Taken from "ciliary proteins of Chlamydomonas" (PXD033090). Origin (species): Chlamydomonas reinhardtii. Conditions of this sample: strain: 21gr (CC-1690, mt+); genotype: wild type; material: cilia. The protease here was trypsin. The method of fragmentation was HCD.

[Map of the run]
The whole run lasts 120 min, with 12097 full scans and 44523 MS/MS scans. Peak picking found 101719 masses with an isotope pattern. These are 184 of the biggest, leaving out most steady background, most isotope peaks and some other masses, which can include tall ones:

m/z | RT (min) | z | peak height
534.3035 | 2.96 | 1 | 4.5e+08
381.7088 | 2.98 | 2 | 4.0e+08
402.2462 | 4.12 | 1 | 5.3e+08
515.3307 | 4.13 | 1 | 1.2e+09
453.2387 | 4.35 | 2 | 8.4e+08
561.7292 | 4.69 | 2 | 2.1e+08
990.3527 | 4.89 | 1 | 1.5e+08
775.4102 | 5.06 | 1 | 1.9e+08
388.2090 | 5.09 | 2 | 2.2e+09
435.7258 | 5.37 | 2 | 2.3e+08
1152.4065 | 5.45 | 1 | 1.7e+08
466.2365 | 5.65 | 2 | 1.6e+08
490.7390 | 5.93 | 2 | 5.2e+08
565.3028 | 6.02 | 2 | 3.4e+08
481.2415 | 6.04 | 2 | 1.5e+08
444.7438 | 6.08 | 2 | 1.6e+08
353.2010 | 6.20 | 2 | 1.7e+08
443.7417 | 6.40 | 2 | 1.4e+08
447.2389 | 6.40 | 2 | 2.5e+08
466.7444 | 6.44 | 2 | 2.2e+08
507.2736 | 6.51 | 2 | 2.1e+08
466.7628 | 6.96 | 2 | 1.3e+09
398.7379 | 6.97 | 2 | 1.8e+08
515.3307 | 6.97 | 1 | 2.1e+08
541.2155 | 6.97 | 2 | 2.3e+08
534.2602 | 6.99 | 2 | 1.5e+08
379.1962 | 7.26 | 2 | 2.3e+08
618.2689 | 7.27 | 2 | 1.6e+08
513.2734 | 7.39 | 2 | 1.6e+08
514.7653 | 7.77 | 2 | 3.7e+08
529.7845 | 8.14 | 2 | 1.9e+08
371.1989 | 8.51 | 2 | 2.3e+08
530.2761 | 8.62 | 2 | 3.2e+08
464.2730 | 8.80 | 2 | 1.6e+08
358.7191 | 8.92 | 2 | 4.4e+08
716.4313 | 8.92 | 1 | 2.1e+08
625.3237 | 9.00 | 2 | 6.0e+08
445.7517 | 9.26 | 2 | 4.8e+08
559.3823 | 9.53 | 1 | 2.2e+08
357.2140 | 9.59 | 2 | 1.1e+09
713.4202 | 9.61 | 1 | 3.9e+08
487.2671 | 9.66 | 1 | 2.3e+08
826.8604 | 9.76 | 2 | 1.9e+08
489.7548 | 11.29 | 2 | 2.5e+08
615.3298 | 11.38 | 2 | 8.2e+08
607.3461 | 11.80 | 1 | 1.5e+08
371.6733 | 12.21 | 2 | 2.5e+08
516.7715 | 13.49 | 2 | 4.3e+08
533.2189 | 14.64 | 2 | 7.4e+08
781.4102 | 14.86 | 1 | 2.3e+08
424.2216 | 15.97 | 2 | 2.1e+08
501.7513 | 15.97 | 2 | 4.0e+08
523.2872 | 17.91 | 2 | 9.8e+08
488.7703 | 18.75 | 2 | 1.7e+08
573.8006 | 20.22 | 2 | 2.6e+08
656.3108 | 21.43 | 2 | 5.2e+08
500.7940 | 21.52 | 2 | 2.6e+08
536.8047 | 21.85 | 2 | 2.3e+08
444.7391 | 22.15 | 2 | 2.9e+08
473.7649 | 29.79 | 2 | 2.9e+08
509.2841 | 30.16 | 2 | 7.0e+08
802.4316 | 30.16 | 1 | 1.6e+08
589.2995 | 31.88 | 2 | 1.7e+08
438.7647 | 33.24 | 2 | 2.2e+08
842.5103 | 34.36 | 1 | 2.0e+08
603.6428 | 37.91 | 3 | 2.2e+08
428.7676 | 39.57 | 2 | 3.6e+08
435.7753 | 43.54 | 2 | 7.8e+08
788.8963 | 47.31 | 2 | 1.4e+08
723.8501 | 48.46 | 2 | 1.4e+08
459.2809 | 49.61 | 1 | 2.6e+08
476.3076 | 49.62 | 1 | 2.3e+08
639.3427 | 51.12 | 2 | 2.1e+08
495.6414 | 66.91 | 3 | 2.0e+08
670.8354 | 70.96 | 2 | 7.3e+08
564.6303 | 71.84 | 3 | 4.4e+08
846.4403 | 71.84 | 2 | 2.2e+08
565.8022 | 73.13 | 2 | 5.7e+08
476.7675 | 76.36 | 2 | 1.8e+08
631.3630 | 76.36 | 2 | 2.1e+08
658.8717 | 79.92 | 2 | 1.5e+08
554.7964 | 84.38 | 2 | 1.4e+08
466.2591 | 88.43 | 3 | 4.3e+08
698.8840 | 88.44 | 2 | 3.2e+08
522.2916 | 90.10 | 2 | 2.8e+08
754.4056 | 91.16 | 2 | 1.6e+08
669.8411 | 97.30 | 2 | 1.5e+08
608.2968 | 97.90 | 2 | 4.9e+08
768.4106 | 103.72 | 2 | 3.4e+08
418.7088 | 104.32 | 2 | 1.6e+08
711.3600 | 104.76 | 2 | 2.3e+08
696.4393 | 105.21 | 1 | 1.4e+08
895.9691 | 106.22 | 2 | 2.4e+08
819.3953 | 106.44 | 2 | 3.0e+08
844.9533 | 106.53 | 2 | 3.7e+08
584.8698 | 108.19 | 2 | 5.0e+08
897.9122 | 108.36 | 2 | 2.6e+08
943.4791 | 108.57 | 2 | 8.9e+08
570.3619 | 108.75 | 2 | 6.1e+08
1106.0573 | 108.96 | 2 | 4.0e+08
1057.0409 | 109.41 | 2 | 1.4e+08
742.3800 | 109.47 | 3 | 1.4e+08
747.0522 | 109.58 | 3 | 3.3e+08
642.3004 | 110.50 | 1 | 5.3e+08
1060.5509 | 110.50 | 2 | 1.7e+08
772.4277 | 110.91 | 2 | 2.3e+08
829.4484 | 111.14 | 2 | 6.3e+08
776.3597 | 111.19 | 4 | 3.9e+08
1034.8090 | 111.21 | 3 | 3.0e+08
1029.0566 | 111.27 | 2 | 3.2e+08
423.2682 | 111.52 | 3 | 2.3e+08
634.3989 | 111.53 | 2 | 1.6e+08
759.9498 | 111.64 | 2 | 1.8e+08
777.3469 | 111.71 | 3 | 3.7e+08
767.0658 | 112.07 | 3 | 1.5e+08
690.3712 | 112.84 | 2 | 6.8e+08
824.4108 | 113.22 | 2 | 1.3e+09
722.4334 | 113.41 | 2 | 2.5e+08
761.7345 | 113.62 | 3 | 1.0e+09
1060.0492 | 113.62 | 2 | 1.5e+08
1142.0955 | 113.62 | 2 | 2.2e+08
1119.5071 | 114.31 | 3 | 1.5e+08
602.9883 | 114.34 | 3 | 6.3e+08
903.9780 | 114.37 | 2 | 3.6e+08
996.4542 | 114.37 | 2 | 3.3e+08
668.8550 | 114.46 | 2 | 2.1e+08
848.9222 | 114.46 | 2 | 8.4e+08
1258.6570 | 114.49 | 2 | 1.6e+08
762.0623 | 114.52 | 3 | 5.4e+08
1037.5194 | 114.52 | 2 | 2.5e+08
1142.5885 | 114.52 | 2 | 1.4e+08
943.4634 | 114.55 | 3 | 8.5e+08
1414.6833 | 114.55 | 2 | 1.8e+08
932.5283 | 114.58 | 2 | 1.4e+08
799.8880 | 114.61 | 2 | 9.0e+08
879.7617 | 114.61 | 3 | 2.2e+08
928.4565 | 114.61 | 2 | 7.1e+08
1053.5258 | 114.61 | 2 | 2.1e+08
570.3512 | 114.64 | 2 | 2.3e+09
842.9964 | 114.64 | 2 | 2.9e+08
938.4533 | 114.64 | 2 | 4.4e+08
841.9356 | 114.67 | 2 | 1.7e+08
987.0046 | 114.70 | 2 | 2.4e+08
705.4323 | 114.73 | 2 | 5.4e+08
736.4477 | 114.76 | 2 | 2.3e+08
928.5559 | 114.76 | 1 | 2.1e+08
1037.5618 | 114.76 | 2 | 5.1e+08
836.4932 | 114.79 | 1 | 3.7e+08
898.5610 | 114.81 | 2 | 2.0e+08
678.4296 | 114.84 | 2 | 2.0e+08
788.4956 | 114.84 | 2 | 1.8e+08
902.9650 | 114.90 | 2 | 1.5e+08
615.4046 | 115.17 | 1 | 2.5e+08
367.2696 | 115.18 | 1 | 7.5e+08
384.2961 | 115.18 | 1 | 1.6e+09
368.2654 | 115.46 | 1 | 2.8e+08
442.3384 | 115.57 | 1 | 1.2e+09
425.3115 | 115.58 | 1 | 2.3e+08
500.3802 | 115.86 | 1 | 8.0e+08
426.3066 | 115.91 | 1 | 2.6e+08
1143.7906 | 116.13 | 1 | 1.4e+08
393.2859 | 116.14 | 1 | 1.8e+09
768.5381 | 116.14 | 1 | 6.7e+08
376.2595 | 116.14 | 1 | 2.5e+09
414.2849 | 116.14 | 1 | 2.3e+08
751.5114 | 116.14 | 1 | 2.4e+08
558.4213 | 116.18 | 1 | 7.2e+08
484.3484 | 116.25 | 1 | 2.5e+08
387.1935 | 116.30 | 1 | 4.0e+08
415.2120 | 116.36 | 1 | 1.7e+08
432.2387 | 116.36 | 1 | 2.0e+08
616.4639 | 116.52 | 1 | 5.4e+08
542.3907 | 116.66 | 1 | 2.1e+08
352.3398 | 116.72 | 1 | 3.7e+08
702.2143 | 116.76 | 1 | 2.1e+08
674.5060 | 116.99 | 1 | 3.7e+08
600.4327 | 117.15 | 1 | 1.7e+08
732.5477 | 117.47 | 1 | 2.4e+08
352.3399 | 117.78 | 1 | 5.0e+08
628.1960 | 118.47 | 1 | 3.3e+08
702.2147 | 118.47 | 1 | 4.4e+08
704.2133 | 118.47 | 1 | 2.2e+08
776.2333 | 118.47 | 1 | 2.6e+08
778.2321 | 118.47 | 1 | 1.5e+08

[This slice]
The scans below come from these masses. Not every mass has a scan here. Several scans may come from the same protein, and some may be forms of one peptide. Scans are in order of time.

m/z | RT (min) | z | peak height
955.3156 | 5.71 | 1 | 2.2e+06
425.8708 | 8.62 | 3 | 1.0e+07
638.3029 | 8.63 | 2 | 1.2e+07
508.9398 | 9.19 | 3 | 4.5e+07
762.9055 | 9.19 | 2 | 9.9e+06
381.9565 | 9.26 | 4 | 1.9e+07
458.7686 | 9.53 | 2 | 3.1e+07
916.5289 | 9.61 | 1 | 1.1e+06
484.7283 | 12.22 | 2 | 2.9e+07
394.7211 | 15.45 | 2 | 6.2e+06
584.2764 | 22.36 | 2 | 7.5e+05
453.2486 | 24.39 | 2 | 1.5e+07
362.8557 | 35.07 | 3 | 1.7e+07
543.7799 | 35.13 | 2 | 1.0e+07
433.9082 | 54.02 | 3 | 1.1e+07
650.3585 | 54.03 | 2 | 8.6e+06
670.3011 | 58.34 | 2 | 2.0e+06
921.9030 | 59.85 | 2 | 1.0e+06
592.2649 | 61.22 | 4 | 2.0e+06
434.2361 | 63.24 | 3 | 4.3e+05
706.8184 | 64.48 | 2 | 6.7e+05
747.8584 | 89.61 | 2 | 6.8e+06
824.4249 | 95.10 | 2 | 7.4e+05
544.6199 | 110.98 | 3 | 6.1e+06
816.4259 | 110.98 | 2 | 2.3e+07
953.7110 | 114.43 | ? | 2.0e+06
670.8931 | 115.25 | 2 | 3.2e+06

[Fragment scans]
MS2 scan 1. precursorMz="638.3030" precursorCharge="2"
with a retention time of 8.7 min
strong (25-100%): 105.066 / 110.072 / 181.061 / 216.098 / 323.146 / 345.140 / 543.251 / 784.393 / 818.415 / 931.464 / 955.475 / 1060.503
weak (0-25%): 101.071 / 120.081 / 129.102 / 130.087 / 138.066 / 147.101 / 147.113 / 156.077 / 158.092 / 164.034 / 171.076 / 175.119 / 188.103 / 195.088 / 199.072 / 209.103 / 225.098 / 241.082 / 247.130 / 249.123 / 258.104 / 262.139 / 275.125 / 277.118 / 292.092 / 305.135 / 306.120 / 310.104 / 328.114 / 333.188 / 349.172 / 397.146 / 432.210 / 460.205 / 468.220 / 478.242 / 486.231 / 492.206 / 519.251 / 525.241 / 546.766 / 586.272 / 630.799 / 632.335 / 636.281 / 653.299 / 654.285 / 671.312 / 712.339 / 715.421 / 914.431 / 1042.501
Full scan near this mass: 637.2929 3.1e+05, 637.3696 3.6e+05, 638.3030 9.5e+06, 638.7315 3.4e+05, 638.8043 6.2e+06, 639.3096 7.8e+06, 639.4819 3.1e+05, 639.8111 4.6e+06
Assignment: SQEFLQGHSDK
Probability: 99%
Fragment annotation: 216.098 -> b2, 110.072 -> imm(H), 543.251 -> y5, 1060.503 -> y9, 345.140 -> b3, 784.393 -> y7, 323.146 -> internal QGH, 931.464 -> y8, 199.072 -> b2-NH3, 349.172 -> y3, 654.285 -> y6-NH3, 671.312 -> y6, 486.231 -> y4, 328.114 -> b3-NH3, 1042.501 -> y9-H2O, 147.113 -> y1, 120.081 -> imm(F), 129.102 -> y1-H2O, 653.299 -> y6-H2O, 262.139 -> y2, 188.103 -> a2, 195.088 -> internal GH, 914.431 -> y8-NH3, 101.071 -> imm(Q), 397.146 -> internal GHSD, 525.241 -> y5-H2O, 249.123 -> internal EF-CO, 468.220 -> y4-H2O, 130.087 -> y1-NH3, 492.206 -> b4, 586.272 -> y10-NH3²⁺, 277.118 -> internal EF, 225.098 -> internal HS

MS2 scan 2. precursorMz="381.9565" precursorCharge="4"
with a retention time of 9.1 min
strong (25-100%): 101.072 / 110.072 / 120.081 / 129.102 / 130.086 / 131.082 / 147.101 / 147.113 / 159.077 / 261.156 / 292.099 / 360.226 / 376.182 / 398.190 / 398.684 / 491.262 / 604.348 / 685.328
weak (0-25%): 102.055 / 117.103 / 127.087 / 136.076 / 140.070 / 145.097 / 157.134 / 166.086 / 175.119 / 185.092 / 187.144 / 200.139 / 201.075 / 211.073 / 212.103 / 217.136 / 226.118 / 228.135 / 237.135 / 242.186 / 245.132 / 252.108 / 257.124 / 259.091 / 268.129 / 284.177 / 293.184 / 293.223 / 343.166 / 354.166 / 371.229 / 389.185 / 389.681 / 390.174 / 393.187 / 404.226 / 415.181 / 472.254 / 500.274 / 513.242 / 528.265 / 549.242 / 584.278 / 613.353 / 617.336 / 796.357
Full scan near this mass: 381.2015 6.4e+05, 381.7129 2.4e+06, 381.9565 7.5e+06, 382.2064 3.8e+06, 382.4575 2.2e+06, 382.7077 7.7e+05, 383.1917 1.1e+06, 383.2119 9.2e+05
Assignment: LKEELVQTAHNDK
Probability: 99%
Fragment annotation: 129.102 -> y1-H2O, 398.684 -> y7-NH3²⁺, 110.072 -> imm(H), 398.190 -> y7-H2O²⁺, 147.113 -> y1, 376.182 -> y3, 130.086 -> y1-NH3, 685.328 -> y6, 101.072 -> imm(Q), 513.242 -> y4, 584.278 -> y5, 500.274 -> b4, 257.124 -> y4²⁺, 613.353 -> b5, 102.055 -> imm(E), 242.186 -> b2, 343.166 -> y6²⁺, 796.357 -> y7-NH3, 371.229 -> b3

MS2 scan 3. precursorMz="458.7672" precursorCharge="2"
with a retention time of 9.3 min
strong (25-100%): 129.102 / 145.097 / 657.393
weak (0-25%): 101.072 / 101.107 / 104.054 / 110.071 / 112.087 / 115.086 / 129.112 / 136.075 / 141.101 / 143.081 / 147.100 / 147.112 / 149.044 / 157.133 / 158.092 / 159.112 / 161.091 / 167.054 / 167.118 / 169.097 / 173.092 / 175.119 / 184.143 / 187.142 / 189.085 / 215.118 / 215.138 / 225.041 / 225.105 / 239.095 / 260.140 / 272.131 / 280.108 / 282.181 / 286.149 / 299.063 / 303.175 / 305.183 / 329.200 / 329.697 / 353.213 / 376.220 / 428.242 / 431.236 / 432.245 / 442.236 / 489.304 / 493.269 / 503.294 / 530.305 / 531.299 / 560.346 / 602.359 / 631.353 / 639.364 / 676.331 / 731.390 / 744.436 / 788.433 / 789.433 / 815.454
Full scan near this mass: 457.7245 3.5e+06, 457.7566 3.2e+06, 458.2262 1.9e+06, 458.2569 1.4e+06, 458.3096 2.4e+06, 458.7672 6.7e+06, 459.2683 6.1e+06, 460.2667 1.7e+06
Assignment: KMPALAGTK
Probability: 98%
Fragment annotation: 129.102 -> y1-H2O, 657.393 -> y7, 329.200 -> y7²⁺, 376.220 -> y4, 489.304 -> y5, 305.183 -> y3, 560.346 -> y6, 147.112 -> y1, 788.433 -> y8, 104.054 -> imm(M), 260.140 -> b2, 101.107 -> a1

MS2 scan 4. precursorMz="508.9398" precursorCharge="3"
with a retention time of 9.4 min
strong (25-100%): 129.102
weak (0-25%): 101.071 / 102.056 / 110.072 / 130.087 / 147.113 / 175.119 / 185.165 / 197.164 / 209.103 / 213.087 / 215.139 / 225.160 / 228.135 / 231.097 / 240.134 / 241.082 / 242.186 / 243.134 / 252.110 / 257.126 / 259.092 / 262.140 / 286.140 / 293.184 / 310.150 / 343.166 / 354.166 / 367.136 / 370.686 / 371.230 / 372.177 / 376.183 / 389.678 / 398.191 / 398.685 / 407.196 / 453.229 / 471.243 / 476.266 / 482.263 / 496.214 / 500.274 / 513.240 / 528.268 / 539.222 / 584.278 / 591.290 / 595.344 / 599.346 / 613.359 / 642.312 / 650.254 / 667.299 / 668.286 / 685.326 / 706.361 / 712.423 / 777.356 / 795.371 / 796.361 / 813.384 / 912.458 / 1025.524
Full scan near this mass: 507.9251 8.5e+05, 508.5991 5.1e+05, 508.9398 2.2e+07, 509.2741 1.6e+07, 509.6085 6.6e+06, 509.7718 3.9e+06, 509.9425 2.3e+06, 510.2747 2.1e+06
The same neutral mass as scan 2, at another charge and at about the same time. The peaks in common include scan 2's b5, y1, y3, y4, y4²⁺, y5, y6 and y6²⁺.
Assignment: LKEELVQTAHNDK
Probability: 99%
Fragment annotation: 129.102 -> y1-H2O, 685.326 -> y6, 513.240 -> y4, 796.361 -> y7-NH3, 376.183 -> y3, 584.278 -> y5, 372.177 -> internal EEL, 101.071 -> imm(Q), 813.384 -> y7, 110.072 -> imm(H), 242.186 -> b2, 354.166 -> internal EEL-H2O, 912.458 -> y8, 147.113 -> y1, 500.274 -> b4, 398.685 -> y7-NH3²⁺, 613.359 -> b5, 795.371 -> y7-H2O, 130.087 -> y1-NH3, 371.230 -> b3, 471.243 -> y12³⁺, 712.423 -> b6, 367.136 -> internal HND, 257.126 -> y4²⁺, 262.140 -> y2, 225.160 -> b2-NH3, 343.166 -> y6²⁺, 398.191 -> y7-H2O²⁺, 407.196 -> y7²⁺, 642.312 -> y11²⁺, 102.056 -> imm(E), 310.150 -> internal TAH, 595.344 -> b5-H2O, 706.361 -> y12²⁺, 482.263 -> b4-H2O, 496.214 -> y4-NH3

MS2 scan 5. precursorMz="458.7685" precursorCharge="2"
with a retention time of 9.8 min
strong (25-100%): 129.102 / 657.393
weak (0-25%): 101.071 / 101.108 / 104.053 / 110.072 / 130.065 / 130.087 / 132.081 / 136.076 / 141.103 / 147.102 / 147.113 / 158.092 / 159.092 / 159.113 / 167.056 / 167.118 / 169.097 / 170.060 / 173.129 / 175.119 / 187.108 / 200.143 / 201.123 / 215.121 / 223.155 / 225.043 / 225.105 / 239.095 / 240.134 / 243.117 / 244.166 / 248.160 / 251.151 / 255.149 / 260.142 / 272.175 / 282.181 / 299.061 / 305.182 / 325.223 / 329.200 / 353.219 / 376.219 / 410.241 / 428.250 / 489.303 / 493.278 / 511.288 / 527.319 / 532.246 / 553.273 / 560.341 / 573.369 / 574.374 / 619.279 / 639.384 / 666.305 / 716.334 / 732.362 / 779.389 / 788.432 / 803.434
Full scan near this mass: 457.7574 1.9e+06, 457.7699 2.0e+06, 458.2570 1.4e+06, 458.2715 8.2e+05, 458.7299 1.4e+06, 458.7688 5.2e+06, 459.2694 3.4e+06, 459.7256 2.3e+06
Same precursor as scan 3. Recurring here: that scan's y1, y3, y4, y5, y6, y7, y7²⁺ and y8.
Assignment: KMPALAGTK
Probability: 99%
Fragment annotation: 129.102 -> y1-H2O, 657.393 -> y7, 329.200 -> y7²⁺, 376.219 -> y4, 282.181 -> internal PAL, 489.303 -> y5, 305.182 -> y3, 147.113 -> y1, 104.053 -> imm(M), 260.142 -> b2, 248.160 -> y2, 560.341 -> y6, 788.432 -> y8, 353.219 -> internal PALA, 639.384 -> y7-H2O, 410.241 -> internal PALAG, 130.087 -> y1-NH3, 101.108 -> a1, 243.117 -> b2-NH3, 511.288 -> internal PALAGT

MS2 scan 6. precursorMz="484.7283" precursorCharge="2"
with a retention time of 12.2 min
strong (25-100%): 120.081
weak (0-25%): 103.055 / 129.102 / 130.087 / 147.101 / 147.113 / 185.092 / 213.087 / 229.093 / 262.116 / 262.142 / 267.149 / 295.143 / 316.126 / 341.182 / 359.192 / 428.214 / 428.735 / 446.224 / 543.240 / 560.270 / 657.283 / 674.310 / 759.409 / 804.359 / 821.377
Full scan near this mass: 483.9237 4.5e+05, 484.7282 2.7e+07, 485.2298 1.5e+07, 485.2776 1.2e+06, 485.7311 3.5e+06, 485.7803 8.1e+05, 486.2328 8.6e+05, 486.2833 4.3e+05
Assignment: FFNNSPDK
Probability: 99%
Fragment annotation: 120.081 -> imm(F), 267.149 -> a2, 359.192 -> y3, 674.310 -> y6, 821.377 -> y7, 446.224 -> y4, 657.283 -> y6-NH3, 147.113 -> y1, 229.093 -> internal NN, 129.102 -> y1-H2O, 560.270 -> y5, 262.142 -> y2, 341.182 -> y3-H2O, 295.143 -> b2, 804.359 -> y7-NH3, 213.087 -> internal PD, 130.087 -> y1-NH3, 316.126 -> internal NNS, 428.214 -> y4-H2O, 543.240 -> y5-NH3, 262.116 -> internal FN, 185.092 -> internal SP

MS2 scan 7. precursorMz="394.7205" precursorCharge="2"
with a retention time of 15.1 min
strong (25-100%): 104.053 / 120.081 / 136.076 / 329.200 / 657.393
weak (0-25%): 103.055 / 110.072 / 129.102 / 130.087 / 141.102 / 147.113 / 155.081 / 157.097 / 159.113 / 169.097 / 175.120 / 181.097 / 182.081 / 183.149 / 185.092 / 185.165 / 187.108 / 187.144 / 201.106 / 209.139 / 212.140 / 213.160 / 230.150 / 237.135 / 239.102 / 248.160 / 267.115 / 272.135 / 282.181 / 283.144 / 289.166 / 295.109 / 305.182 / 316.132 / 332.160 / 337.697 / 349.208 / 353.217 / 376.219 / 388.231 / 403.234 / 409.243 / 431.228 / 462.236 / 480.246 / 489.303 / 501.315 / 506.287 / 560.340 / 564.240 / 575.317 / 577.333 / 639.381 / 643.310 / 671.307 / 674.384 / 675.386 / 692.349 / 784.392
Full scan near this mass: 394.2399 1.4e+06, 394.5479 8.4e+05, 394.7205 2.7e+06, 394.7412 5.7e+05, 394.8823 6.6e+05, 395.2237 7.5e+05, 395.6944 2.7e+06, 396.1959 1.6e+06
Compared with scan 3, the neutral mass is about 128.09 Da lighter. Recurring here: that scan's y1, y3, y4, y5, y6, y7 and y7²⁺.
Assignment: MPALAGTK
Probability: 99%
Fragment annotation: 104.053 -> imm(M), 329.200 -> y7²⁺, 657.393 -> y7, 248.160 -> y2, 560.340 -> y6, 129.102 -> y1-H2O, 147.113 -> y1, 489.303 -> y5, 130.087 -> y1-NH3, 376.219 -> y4, 305.182 -> y3, 282.181 -> internal PAL, 230.150 -> y2-H2O, 201.106 -> a2, 639.381 -> y7-H2O, 353.217 -> internal PALA

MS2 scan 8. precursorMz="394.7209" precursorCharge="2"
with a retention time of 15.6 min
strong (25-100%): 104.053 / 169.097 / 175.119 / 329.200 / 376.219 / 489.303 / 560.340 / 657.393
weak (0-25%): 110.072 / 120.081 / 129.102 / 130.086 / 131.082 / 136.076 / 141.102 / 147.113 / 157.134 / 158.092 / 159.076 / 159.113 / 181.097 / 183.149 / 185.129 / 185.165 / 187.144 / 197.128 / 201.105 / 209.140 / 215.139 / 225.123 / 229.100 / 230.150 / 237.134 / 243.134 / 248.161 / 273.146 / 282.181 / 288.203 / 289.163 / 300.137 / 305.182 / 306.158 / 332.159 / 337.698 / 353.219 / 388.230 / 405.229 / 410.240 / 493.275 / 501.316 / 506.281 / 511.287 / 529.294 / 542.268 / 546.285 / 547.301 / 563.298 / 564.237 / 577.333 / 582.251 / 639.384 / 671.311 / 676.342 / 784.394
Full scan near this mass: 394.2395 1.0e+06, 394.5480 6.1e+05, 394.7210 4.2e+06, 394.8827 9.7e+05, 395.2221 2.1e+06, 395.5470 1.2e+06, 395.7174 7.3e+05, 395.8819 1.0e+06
The same precursor as scan 7. The peaks in common include scan 7's y1, y2, y3, y4, y5, y6, y7 and y7²⁺.
Assignment: MPALAGTK
Probability: 99%
Fragment annotation: 104.053 -> imm(M), 329.200 -> y7²⁺, 657.393 -> y7, 560.340 -> y6, 489.303 -> y5, 376.219 -> y4, 169.097 -> internal PA, 141.102 -> internal PA-CO, 129.102 -> y1-H2O, 305.182 -> y3, 147.113 -> y1, 282.181 -> internal PAL, 130.086 -> y1-NH3, 353.219 -> internal PALA, 201.105 -> a2, 248.161 -> y2, 131.082 -> internal GT-CO, 639.384 -> y7-H2O, 185.129 -> internal AL, 159.076 -> internal GT, 300.137 -> b3, 230.150 -> y2-H2O, 511.287 -> internal PALAGT, 157.134 -> internal AL-CO, 410.240 -> internal PALAG, 229.100 -> b2

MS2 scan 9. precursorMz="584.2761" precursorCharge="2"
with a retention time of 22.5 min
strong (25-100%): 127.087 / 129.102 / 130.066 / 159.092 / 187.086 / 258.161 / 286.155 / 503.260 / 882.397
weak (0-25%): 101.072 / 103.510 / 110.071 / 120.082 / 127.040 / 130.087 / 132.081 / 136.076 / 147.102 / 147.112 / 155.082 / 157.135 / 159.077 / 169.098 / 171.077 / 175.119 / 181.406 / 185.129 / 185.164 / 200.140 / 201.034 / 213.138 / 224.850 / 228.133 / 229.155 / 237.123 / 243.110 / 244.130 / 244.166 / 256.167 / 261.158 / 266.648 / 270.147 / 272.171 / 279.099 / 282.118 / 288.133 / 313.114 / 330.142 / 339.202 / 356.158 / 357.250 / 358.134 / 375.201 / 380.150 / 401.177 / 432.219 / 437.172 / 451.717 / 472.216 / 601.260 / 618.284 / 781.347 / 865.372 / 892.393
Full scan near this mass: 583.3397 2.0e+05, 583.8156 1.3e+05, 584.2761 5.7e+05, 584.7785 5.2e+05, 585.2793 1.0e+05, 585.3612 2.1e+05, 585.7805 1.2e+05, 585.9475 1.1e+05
Assignment: VWTYDAGNNK
Probability: 99%
Fragment annotation: 129.102 -> y1-H2O, 882.397 -> y8, 258.161 -> a2, 503.260 -> y5, 286.155 -> b2, 159.092 -> imm(W), 618.284 -> y6, 781.347 -> y7, 432.219 -> y4, 136.076 -> imm(Y), 243.110 -> internal AGN, 147.112 -> y1, 244.130 -> y2-NH3, 865.372 -> y8-NH3, 261.158 -> y2, 130.087 -> y1-NH3, 375.201 -> y3, 601.260 -> y6-NH3, 358.134 -> internal DAGN

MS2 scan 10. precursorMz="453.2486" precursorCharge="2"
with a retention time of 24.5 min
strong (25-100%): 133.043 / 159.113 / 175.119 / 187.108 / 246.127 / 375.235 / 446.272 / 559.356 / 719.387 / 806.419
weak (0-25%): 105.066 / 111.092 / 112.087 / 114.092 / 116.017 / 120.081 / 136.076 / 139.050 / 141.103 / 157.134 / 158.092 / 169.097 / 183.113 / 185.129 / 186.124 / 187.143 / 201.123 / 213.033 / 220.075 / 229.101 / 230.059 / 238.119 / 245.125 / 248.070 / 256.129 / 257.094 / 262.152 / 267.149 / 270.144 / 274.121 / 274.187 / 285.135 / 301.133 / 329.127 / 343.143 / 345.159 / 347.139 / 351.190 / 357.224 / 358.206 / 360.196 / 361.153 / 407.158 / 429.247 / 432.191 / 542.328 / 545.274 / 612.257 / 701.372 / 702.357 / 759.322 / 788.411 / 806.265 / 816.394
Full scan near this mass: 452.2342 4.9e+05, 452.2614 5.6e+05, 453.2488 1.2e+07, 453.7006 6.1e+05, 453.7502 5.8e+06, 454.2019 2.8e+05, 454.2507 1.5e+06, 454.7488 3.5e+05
Assignment: VSC[+57.0215]LALSR
Probability: 99%
Fragment annotation: 446.272 -> y4, 559.356 -> y5, 806.419 -> y7, 719.387 -> y6, 159.113 -> a2, 133.043 -> imm(C(cam)), 246.127 -> internal C[+57.0215]L-CO, 375.235 -> y3, 187.108 -> b2, 175.119 -> y1, 329.127 -> b3-H2O, 248.070 -> internal SC[+57.0215], 262.152 -> y2, 245.125 -> y2-NH3, 345.159 -> internal C[+57.0215]LA, 360.196 -> y6²⁺, 274.121 -> internal C[+57.0215]L, 788.411 -> y7-H2O, 361.153 -> internal SC[+57.0215]L, 358.206 -> y3-NH3, 185.129 -> internal LA, 351.190 -> y6-H2O²⁺, 158.092 -> y1-NH3, 347.139 -> b3, 220.075 -> internal SC[+57.0215]-CO, 432.191 -> internal SC[+57.0215]LA, 157.134 -> internal LA-CO, 702.357 -> y6-NH3, 183.113 -> internal LS-H2O, 429.247 -> y4-NH3, 112.087 -> imm(R-NH3), 701.372 -> y6-H2O, 230.059 -> internal SC[+57.0215]-H2O, 357.224 -> y3-H2O, 169.097 -> b2-H2O, 201.123 -> internal LS, 542.328 -> y5-NH3, 343.143 -> internal SC[+57.0215]L-H2O

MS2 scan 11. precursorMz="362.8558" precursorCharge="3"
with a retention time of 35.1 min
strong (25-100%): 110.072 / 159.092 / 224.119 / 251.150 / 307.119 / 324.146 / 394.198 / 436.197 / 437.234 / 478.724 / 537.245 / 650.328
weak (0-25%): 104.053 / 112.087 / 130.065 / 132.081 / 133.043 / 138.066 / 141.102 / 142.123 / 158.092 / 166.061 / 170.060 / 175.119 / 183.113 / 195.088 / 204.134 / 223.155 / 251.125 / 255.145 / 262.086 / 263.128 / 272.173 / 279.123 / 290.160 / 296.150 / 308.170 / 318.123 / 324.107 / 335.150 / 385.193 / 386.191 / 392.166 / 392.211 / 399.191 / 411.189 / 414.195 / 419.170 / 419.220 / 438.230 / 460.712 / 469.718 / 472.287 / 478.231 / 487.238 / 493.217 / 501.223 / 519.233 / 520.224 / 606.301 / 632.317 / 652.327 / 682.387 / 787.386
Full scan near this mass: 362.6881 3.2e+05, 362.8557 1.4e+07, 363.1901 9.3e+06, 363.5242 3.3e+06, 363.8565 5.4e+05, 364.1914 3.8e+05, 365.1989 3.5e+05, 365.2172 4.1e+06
Assignment: LWHLTTC[+57.0215]R
Probability: 99%
Fragment annotation: 650.328 -> y5, 324.146 -> internal WH, 537.245 -> y4, 110.072 -> imm(H), 478.724 -> y7-NH3²⁺, 394.198 -> y6²⁺, 159.092 -> imm(W), 436.197 -> y3, 437.234 -> b3, 251.150 -> internal HL, 175.119 -> y1, 223.155 -> internal HL-CO, 385.193 -> y6-H2O²⁺, 335.150 -> y2, 632.317 -> y5-H2O, 787.386 -> y6, 318.123 -> y2-NH3, 296.150 -> internal WH-CO, 487.238 -> y7²⁺, 158.092 -> y1-NH3, 419.170 -> y3-NH3, 133.043 -> imm(C(cam)), 519.233 -> y4-H2O, 272.173 -> a2, 520.224 -> y4-NH3, 478.231 -> y7-H2O²⁺, 419.220 -> b3-H2O, 112.087 -> imm(R-NH3), 262.086 -> internal TC[+57.0215]

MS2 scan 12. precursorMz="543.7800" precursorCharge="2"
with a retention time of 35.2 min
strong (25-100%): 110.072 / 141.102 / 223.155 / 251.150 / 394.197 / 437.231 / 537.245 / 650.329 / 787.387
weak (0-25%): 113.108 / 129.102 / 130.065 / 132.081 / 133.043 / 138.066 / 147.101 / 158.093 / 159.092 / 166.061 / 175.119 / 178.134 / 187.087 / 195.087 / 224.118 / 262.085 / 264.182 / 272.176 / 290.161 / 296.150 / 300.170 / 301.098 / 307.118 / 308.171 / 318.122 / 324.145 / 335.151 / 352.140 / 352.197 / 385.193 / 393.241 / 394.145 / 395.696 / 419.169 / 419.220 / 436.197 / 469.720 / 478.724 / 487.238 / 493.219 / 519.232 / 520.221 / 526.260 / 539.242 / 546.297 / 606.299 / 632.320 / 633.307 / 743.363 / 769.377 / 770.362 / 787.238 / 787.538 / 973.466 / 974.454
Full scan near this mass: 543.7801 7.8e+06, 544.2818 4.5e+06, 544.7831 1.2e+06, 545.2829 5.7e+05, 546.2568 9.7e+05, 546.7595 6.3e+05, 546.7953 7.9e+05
Same neutral mass as scan 11, in a different charge state and at about the same time. Recurring here: scan 11's y1, y2, y3, y4, y5, y6, y6²⁺ and y7²⁺.
Assignment: LWHLTTC[+57.0215]R
Probability: 99%
Fragment annotation: 110.072 -> imm(H), 650.329 -> y5, 537.245 -> y4, 394.197 -> y6²⁺, 787.387 -> y6, 251.150 -> internal HL, 223.155 -> internal HL-CO, 437.231 -> b3, 272.176 -> a2, 159.092 -> imm(W), 324.145 -> internal WH, 478.724 -> y7-NH3²⁺, 385.193 -> y6-H2O²⁺, 175.119 -> y1, 436.197 -> y3, 487.238 -> y7²⁺, 318.122 -> y2-NH3, 770.362 -> y6-NH3, 300.170 -> b2, 632.320 -> y5-H2O, 335.151 -> y2, 419.220 -> b3-H2O, 519.232 -> y4-H2O, 520.221 -> y4-NH3, 158.093 -> y1-NH3, 419.169 -> y3-NH3, 769.377 -> y6-H2O, 633.307 -> y5-NH3, 973.466 -> y7, 133.043 -> imm(C(cam)), 352.197 -> internal HLT, 296.150 -> internal WH-CO, 262.085 -> internal TC[+57.0215]

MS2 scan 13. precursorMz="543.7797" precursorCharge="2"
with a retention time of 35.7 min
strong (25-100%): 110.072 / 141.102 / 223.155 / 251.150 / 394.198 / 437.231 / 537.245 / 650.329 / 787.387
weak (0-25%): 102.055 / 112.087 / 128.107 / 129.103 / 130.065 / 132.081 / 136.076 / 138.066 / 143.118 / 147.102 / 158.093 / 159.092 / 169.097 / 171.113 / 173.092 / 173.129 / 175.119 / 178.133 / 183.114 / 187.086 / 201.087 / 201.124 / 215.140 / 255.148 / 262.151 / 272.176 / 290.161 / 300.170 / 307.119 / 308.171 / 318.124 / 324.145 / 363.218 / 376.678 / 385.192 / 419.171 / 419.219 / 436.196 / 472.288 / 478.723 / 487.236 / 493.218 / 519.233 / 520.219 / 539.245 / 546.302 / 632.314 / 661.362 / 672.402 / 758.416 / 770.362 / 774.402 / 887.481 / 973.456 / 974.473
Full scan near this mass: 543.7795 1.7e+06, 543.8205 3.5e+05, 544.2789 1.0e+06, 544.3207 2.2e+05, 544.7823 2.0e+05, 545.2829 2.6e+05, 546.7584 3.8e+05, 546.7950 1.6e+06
Same precursor as scan 12. Shared peaks include scan 12's b3, y1, y3, y4, y5, y6, y6²⁺ and y7²⁺.
Assignment: LWHLTTC[+57.0215]R
Probability: 99%
Fragment annotation: 110.072 -> imm(H), 650.329 -> y5, 394.198 -> y6²⁺, 537.245 -> y4, 787.387 -> y6, 251.150 -> internal HL, 223.155 -> internal HL-CO, 437.231 -> b3, 272.176 -> a2, 175.119 -> y1, 159.092 -> imm(W), 478.723 -> y7-NH3²⁺, 324.145 -> internal WH, 385.192 -> y6-H2O²⁺, 436.196 -> y3, 487.236 -> y7²⁺, 300.170 -> b2, 318.124 -> y2-NH3, 632.314 -> y5-H2O, 770.362 -> y6-NH3, 158.093 -> y1-NH3, 215.140 -> internal LT, 419.219 -> b3-H2O, 519.233 -> y4-H2O, 112.087 -> imm(R-NH3), 419.171 -> y3-NH3, 520.219 -> y4-NH3

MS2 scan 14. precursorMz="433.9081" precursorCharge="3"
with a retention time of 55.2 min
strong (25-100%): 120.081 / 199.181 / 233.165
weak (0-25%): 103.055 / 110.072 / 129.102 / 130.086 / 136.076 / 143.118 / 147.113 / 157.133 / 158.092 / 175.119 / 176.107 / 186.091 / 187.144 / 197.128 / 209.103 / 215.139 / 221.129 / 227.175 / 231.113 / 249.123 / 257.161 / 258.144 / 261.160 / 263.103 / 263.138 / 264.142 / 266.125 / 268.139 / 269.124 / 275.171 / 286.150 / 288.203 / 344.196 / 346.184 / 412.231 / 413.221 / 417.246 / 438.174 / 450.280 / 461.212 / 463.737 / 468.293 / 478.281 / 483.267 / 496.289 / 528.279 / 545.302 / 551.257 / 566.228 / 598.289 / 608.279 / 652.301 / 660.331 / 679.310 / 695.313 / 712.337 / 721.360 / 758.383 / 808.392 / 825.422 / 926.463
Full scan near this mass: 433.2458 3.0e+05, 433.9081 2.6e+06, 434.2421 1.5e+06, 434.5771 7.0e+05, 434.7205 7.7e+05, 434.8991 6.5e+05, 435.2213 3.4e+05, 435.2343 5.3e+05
Assignment: IIFTINDAHQK
Probability: 99%
Fragment annotation: 120.081 -> imm(F), 199.181 -> a2, 233.165 -> internal IF-CO, 221.129 -> internal FT-CO, 712.337 -> y6, 187.144 -> internal TI-CO, 249.123 -> internal FT, 825.422 -> y7, 227.175 -> b2, 412.231 -> y3, 261.160 -> internal IF, 483.267 -> y4, 110.072 -> imm(H), 231.113 -> internal FT-H2O, 926.463 -> y8, 275.171 -> y2, 258.144 -> y2-NH3, 598.289 -> y5, 695.313 -> y6-NH3, 266.125 -> internal HQ, 438.174 -> internal NDAH, 257.161 -> y2-H2O, 147.113 -> y1, 215.139 -> internal TI, 209.103 -> internal AH, 197.128 -> internal TI-H2O, 130.086 -> y1-NH3, 808.392 -> y7-NH3, 463.737 -> y8²⁺, 129.102 -> y1-H2O

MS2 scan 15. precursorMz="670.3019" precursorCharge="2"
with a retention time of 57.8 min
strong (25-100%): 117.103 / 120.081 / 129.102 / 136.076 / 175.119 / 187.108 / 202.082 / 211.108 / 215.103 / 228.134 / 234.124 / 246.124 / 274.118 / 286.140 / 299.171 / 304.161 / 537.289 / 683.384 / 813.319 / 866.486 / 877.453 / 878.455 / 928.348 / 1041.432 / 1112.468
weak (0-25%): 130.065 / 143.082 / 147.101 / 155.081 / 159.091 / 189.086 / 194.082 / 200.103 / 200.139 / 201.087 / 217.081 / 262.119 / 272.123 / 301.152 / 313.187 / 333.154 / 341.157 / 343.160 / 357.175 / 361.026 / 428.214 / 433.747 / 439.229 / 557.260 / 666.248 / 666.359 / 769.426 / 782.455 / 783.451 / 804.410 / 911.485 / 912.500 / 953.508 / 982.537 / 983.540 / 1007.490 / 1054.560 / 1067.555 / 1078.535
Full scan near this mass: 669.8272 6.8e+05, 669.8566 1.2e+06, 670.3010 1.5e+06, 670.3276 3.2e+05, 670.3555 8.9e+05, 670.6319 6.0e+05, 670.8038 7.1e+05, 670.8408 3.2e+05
Assignment: VQALDFSC[+57.0215]DER
Probability: 99%
Fragment annotation: 228.134 -> b2, 1112.468 -> y9, 299.171 -> b3, 304.161 -> y2, 928.348 -> y7, 813.319 -> y6, 175.119 -> y1, 211.108 -> b2-NH3, 1041.432 -> y8, 120.081 -> imm(F), 666.248 -> y5, 200.139 -> a2, 313.187 -> internal QAL
Looks chimeric with: DVAAAEVPAGPVSR/2 at m/z 669.86, with 215.103 -> b2, 286.140 -> b3, 357.175 -> b4, 428.214 -> b5, 557.260 -> b6, 683.384 -> y7, 782.455 -> y8, 982.537 -> y10

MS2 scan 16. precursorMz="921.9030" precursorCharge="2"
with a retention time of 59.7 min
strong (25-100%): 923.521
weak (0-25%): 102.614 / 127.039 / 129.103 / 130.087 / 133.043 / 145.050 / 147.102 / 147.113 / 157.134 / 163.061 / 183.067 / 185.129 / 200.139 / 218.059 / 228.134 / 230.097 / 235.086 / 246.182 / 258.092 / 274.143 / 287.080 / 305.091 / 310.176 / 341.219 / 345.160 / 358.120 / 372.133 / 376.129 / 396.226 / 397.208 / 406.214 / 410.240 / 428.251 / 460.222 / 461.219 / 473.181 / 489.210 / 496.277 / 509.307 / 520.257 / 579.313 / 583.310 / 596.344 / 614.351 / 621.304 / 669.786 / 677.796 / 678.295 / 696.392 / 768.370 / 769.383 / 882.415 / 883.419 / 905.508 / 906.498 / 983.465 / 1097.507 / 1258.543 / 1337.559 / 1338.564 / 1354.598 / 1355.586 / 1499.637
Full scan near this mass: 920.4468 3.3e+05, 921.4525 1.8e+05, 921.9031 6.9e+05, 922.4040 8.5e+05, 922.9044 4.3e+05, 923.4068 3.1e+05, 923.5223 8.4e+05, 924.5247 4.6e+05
Assignment: AIC[+57.0215]GSPC[+57.0215]NTNFTNC[+57.0215]VK
Probability: 99%
Fragment annotation: 133.043 -> imm(C(cam)), 157.134 -> a2, 1354.598 -> y11, 678.295 -> y11²⁺ iso1, 147.113 -> y1, 185.129 -> b2, 677.796 -> y11²⁺, 345.160 -> b3, 621.304 -> y5, 129.103 -> y1-H2O, 406.214 -> y3, 520.257 -> y4, 768.370 -> y6, 1338.564 -> y11-NH3 iso1, 1097.507 -> y9, 461.219 -> a5, 130.087 -> y1-NH3, 246.182 -> y2, 983.465 -> y8, 882.415 -> y7, 1337.559 -> y11-NH3, 489.210 -> b5

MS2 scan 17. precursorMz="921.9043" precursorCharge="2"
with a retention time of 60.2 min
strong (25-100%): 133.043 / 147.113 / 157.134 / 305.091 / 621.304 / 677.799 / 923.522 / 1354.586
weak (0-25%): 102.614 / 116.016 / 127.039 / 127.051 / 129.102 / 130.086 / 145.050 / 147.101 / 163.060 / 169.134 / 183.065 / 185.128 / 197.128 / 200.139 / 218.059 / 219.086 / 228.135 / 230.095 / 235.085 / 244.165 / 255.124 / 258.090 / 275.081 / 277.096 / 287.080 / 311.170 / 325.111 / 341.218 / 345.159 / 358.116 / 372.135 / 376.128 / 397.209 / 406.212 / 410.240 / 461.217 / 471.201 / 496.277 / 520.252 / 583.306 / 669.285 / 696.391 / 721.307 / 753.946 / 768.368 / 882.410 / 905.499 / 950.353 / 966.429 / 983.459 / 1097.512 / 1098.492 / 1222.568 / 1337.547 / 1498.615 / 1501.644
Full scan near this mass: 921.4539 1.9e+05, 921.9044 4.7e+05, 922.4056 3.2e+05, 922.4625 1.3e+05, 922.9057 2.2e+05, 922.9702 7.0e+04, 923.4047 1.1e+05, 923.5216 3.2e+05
The same precursor as scan 16. Recurring here: that scan's y4, y5, y6, y7, y8, y9, y11 and y11²⁺.
Assignment: AIC[+57.0215]GSPC[+57.0215]NTNFTNC[+57.0215]VK
Probability: 99%
Fragment annotation: 133.043 -> imm(C(cam)), 305.091 -> internal C[+57.0215]GS, 1354.586 -> y11, 677.799 -> y11²⁺, 157.134 -> a2, 147.113 -> y1, 621.304 -> y5, 287.080 -> internal C[+57.0215]GS-H2O, 185.128 -> b2, 358.116 -> internal C[+57.0215]NT-H2O, 345.159 -> b3, 376.128 -> internal C[+57.0215]NT, 1337.547 -> y11-NH3, 669.285 -> y11-NH3²⁺, 768.368 -> y6, 520.252 -> y4, 406.212 -> y3, 983.459 -> y8, 1498.615 -> y13, 882.410 -> y7, 130.086 -> y1-NH3, 1097.512 -> y9, 129.102 -> y1-H2O, 372.135 -> internal PC[+57.0215]N, 721.307 -> y12²⁺, 966.429 -> y8-NH3, 471.201 -> b5-H2O

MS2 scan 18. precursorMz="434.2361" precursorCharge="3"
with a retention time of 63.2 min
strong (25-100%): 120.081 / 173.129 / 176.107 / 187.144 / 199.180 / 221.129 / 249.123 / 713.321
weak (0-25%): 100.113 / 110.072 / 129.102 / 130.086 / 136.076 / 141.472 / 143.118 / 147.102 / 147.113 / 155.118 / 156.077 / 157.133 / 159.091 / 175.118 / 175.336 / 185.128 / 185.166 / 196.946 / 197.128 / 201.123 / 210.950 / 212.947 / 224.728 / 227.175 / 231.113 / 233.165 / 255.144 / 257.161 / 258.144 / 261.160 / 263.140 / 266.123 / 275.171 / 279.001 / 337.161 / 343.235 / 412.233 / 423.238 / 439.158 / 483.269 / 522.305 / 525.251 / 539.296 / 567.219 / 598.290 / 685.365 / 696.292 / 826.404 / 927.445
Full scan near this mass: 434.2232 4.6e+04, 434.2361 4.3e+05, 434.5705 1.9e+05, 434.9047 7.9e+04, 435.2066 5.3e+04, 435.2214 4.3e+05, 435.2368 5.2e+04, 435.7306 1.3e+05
Relative to scan 14, this peptide measures about 0.98 Da heavier. Shared peaks include scan 14's b2, y1, y2, y3, y4 and y5. Moved by the same mass: that scan's y6 to 713.321, y7 to 826.404, y8 to 927.445.
Assignment: IIFTIN[+0.9840]DAHQK
Probability: 99%
Fragment annotation: 120.081 -> imm(F), 199.180 -> a2, 713.321 -> y6, 221.129 -> internal FT-CO, 249.123 -> internal FT, 826.404 -> y7, 110.072 -> imm(H), 227.175 -> b2, 439.158 -> internal N[+0.9840]DAH, 231.113 -> internal FT-H2O, 483.269 -> y4, 598.290 -> y5, 233.165 -> internal IF-CO, 412.233 -> y3, 129.102 -> y1-H2O, 147.113 -> y1, 927.445 -> y8, 275.171 -> y2, 266.123 -> internal HQ, 696.292 -> y6-NH3, 130.086 -> y1-NH3, 258.144 -> y2-NH3, 257.161 -> y2-H2O, 337.161 -> internal AHQ, 261.160 -> internal IF

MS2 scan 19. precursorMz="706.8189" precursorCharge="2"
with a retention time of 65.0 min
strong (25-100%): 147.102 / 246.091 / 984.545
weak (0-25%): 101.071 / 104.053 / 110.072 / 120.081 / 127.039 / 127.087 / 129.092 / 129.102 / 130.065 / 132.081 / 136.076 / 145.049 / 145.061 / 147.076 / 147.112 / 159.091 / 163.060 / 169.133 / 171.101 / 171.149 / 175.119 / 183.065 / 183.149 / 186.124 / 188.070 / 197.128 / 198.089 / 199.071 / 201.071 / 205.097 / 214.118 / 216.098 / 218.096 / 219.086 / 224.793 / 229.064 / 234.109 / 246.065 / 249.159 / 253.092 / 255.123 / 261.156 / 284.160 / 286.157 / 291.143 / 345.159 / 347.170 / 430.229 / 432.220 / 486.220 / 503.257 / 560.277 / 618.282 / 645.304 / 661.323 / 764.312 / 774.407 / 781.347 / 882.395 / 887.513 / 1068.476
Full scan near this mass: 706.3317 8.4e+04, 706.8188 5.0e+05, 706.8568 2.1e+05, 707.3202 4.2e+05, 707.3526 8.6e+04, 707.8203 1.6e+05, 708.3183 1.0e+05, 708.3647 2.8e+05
Against scan 9, the neutral mass is about 245.09 Da heavier. The peaks in common include scan 9's y1, y2, y4, y5, y6, y7 and y8.
Assignment: MNVWTYDAGNNK
Probability: 99%
Fragment annotation: 246.091 -> b2, 503.257 -> y5, 104.053 -> imm(M), 882.395 -> y8, 1068.476 -> y9, 432.220 -> y4, 159.091 -> imm(W), 345.159 -> b3, 136.076 -> imm(Y), 618.282 -> y6, 781.347 -> y7, 229.064 -> b2-NH3, 129.102 -> y1-H2O, 186.124 -> internal NV-CO, 261.156 -> y2, 147.112 -> y1, 218.096 -> a2, 214.118 -> internal NV, 286.157 -> internal VW

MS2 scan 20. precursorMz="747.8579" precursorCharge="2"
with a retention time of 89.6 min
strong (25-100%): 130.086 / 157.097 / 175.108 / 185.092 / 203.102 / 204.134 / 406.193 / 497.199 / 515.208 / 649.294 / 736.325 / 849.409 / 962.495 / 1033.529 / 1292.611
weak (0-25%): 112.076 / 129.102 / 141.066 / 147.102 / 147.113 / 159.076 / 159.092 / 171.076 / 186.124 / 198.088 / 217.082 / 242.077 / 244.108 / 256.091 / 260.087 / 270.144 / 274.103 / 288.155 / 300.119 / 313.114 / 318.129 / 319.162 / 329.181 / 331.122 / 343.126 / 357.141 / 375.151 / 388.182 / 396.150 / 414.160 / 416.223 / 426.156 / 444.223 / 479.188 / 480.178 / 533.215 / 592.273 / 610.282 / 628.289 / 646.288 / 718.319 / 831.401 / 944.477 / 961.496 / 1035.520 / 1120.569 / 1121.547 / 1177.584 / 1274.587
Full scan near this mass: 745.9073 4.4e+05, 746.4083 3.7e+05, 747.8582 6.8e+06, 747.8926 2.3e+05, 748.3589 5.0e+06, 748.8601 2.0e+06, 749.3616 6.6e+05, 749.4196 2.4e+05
Assignment: TTDGSAILSGWSDGK
Probability: 99%
Fragment annotation: 849.409 -> y8, 736.325 -> y7, 175.108 -> a2, 130.086 -> y1-NH3, 406.193 -> y4, 962.495 -> y9, 649.294 -> y6, 203.102 -> b2, 204.134 -> y2, 185.092 -> b2-H2O, 1033.529 -> y10, 1292.611 -> y13, 515.208 -> b6-H2O, 319.162 -> y3, 592.273 -> y5, 1177.584 -> y12, 300.119 -> b3-H2O, 331.122 -> internal DGSA, 129.102 -> y1-H2O, 242.077 -> internal DGS-H2O, 533.215 -> b6, 159.092 -> imm(W), 318.129 -> b3, 260.087 -> internal DGS, 1120.569 -> y11, 274.103 -> internal TDG, 831.401 -> y8-H2O, 159.076 -> internal SA, 628.289 -> b7-H2O, 444.223 -> internal LSGW, 256.091 -> internal TDG-H2O, 217.082 -> internal TD, 147.113 -> y1, 329.181 -> internal GSAI, 718.319 -> y7-H2O, 375.151 -> b4, 186.124 -> y2-H2O, 357.141 -> b4-H2O, 388.182 -> y4-H2O, 141.066 -> internal SA-H2O, 944.477 -> y9-H2O, 244.108 -> internal GW

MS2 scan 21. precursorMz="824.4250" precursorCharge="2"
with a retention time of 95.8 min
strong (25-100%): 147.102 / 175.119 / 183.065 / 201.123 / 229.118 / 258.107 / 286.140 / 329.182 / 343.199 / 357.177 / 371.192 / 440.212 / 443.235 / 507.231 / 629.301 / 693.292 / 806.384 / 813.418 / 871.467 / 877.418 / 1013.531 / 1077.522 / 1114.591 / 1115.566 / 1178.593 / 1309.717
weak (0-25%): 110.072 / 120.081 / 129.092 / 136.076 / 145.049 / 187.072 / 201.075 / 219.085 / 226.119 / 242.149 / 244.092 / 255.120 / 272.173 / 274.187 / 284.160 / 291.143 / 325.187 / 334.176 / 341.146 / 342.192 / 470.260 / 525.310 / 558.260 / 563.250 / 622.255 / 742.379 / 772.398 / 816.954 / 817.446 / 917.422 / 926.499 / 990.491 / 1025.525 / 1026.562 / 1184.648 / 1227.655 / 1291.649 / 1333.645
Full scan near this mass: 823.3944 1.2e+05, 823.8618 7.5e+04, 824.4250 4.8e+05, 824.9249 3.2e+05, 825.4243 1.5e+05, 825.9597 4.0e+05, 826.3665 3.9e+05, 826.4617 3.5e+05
Assignment: VEGAITSIALADM[+15.9949]NAR
Probability: 99%
Fragment annotation: 357.177 -> b4, 286.140 -> b3, 813.418 -> y8-CH4SO, 1178.593 -> y11, 877.418 -> y8, 693.292 -> y6, 175.119 -> y1, 258.107 -> internal EGA, 229.118 -> b2, 329.182 -> a4, 1013.531 -> y10-CH4SO, 1077.522 -> y10, 443.235 -> y4-CH4SO, 343.199 -> internal GAIT, 201.123 -> a2, 629.301 -> y6-CH4SO, 806.384 -> y7, 507.231 -> y4, 371.192 -> internal EGAI, 1291.649 -> y12, 742.379 -> y7-CH4SO, 622.255 -> y5, 926.499 -> y9-CH4SO, 990.491 -> y9, 242.149 -> internal GAI, 558.260 -> y5-CH4SO, 470.260 -> b5

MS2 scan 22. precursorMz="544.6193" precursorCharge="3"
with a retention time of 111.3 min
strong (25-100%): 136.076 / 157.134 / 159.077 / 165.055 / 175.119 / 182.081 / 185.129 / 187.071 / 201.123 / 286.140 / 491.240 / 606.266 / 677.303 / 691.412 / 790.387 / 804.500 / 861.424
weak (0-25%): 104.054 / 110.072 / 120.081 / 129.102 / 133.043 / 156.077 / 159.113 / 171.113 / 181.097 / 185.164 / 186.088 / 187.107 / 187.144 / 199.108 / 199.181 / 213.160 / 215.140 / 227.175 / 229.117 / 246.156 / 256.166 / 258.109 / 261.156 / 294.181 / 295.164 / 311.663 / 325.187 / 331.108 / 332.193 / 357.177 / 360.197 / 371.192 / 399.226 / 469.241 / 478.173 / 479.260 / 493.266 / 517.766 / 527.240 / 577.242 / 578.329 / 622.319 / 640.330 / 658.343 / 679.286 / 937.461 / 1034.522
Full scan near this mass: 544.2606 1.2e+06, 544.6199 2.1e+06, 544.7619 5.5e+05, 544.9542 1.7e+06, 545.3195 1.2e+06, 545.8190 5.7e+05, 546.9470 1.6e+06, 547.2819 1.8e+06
Relative to scan 21, the neutral mass is about 16.00 Da lighter. Shared peaks include scan 21's b2, b3, b4 and y1. Shifted by that mass: scan 21's y4 to 491.240, y5 to 606.266, y6 to 677.303, y7 to 790.387, y8 to 861.424.
Assignment: VEGAITSIALADMNAR
Probability: 99%
Fragment annotation: 677.303 -> y6, 606.266 -> y5, 491.240 -> y4, 286.140 -> b3, 790.387 -> y7, 861.424 -> y8, 201.123 -> a2, 175.119 -> y1, 357.177 -> b4, 640.330 -> b7-H2O, 229.117 -> b2, 360.197 -> y3, 658.343 -> b7, 258.109 -> internal EGA, 246.156 -> y2, 104.054 -> imm(M), 371.192 -> internal EGAI, 256.166 -> internal ALA
Looks chimeric with: DAVLLVFANK/2 at m/z 545.32, with 187.071 -> b2, 261.156 -> y2, 332.193 -> y3, 399.226 -> b4, 479.260 -> y4, 578.329 -> y5, 691.412 -> y6, 804.500 -> y7

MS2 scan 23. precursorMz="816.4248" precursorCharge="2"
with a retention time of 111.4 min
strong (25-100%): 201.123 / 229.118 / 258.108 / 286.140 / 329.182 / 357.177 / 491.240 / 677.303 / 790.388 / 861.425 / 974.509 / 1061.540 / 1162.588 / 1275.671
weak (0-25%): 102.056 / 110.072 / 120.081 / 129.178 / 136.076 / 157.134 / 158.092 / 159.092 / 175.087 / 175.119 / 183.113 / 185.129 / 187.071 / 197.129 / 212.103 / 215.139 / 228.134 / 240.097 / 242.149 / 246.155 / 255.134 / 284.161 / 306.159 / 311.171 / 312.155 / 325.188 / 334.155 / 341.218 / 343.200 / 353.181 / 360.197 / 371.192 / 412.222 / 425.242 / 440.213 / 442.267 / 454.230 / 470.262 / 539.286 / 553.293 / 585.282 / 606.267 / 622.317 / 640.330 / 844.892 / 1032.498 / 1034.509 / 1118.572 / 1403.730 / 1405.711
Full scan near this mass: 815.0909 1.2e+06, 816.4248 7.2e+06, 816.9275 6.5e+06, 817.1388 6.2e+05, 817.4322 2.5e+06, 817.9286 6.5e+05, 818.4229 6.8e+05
Same neutral mass as scan 22, at another charge and at about the same time. Recurring here: that scan's y1, y2, y3, y4, y5, y6, y7 and y8.
Assignment: VEGAITSIALADMNAR
Probability: 99%
Fragment annotation: 1162.588 -> y11, 861.425 -> y8, 286.140 -> b3, 1061.540 -> y10, 357.177 -> b4, 491.240 -> y4, 229.118 -> b2, 790.388 -> y7, 677.303 -> y6, 201.123 -> a2, 258.108 -> internal EGA, 974.509 -> y9, 1275.671 -> y12, 329.182 -> a4, 606.267 -> y5, 175.119 -> y1, 371.192 -> internal EGAI, 343.200 -> internal GAIT, 1403.730 -> y14, 442.267 -> a5, 242.149 -> internal GAI, 215.139 -> internal IT, 246.155 -> y2, 640.330 -> b7-H2O, 470.262 -> b5, 185.129 -> internal AI, 197.129 -> internal IT-H2O, 360.197 -> y3, 187.071 -> internal EG, 553.293 -> b6-H2O, 157.134 -> internal AI-CO, 102.056 -> imm(E), 240.097 -> internal EGA-H2O, 158.092 -> y1-NH3

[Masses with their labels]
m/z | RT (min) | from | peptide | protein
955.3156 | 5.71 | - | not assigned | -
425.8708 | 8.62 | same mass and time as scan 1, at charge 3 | SQEFLQGHSDK | CFAP52
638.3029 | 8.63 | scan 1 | SQEFLQGHSDK | CFAP52
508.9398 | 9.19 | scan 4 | LKEELVQTAHNDK | CFAP52
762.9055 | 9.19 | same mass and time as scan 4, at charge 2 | LKEELVQTAHNDK | CFAP52
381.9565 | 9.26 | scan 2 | LKEELVQTAHNDK | CFAP52
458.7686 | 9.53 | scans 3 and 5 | KMPALAGTK | CFAP52
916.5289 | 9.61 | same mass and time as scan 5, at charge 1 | KMPALAGTK | CFAP52
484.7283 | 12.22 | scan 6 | FFNNSPDK | CFAP52
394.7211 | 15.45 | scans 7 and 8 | MPALAGTK | CFAP52
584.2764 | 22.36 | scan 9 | VWTYDAGNNK | CFAP52
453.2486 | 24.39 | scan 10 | VSC[+57.0215]LALSR | CFAP52
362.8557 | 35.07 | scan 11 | LWHLTTC[+57.0215]R | CFAP52
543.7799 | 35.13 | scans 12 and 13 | LWHLTTC[+57.0215]R | CFAP52
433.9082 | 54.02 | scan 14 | IIFTINDAHQK | CFAP52
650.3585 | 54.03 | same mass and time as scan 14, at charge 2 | IIFTINDAHQK | CFAP52
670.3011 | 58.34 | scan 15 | VQALDFSC[+57.0215]DER | CFAP52
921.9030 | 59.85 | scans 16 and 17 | AIC[+57.0215]GSPC[+57.0215]NTNFTNC[+57.0215]VK | CFAP52
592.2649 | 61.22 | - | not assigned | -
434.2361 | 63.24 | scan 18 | IIFTIN[+0.9840]DAHQK | CFAP52
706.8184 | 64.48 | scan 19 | MNVWTYDAGNNK | CFAP52
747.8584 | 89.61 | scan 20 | TTDGSAILSGWSDGK | CFAP52
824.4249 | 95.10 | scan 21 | VEGAITSIALADM[+15.9949]NAR | CFAP52
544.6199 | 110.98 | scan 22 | VEGAITSIALADMNAR | CFAP52
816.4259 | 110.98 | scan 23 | VEGAITSIALADMNAR | CFAP52
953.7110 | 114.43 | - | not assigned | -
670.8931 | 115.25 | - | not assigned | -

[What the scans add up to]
- Scans 1, 2, 3, 4, 5, 6, 7, 8, 9, 10, 11, 12, 13, 14, 15, 16, 17, 18, 19, 20, 21, 22 and 23: 14 peptides of Cilia- and flagella-associated protein 52 (CFAP52, A8ILK1). These scans cover residues 48-66, 106-116, 139-162, 171-182, 267-291, 312-324, 348-355, 373-387 and 398-408 of its 615 residues.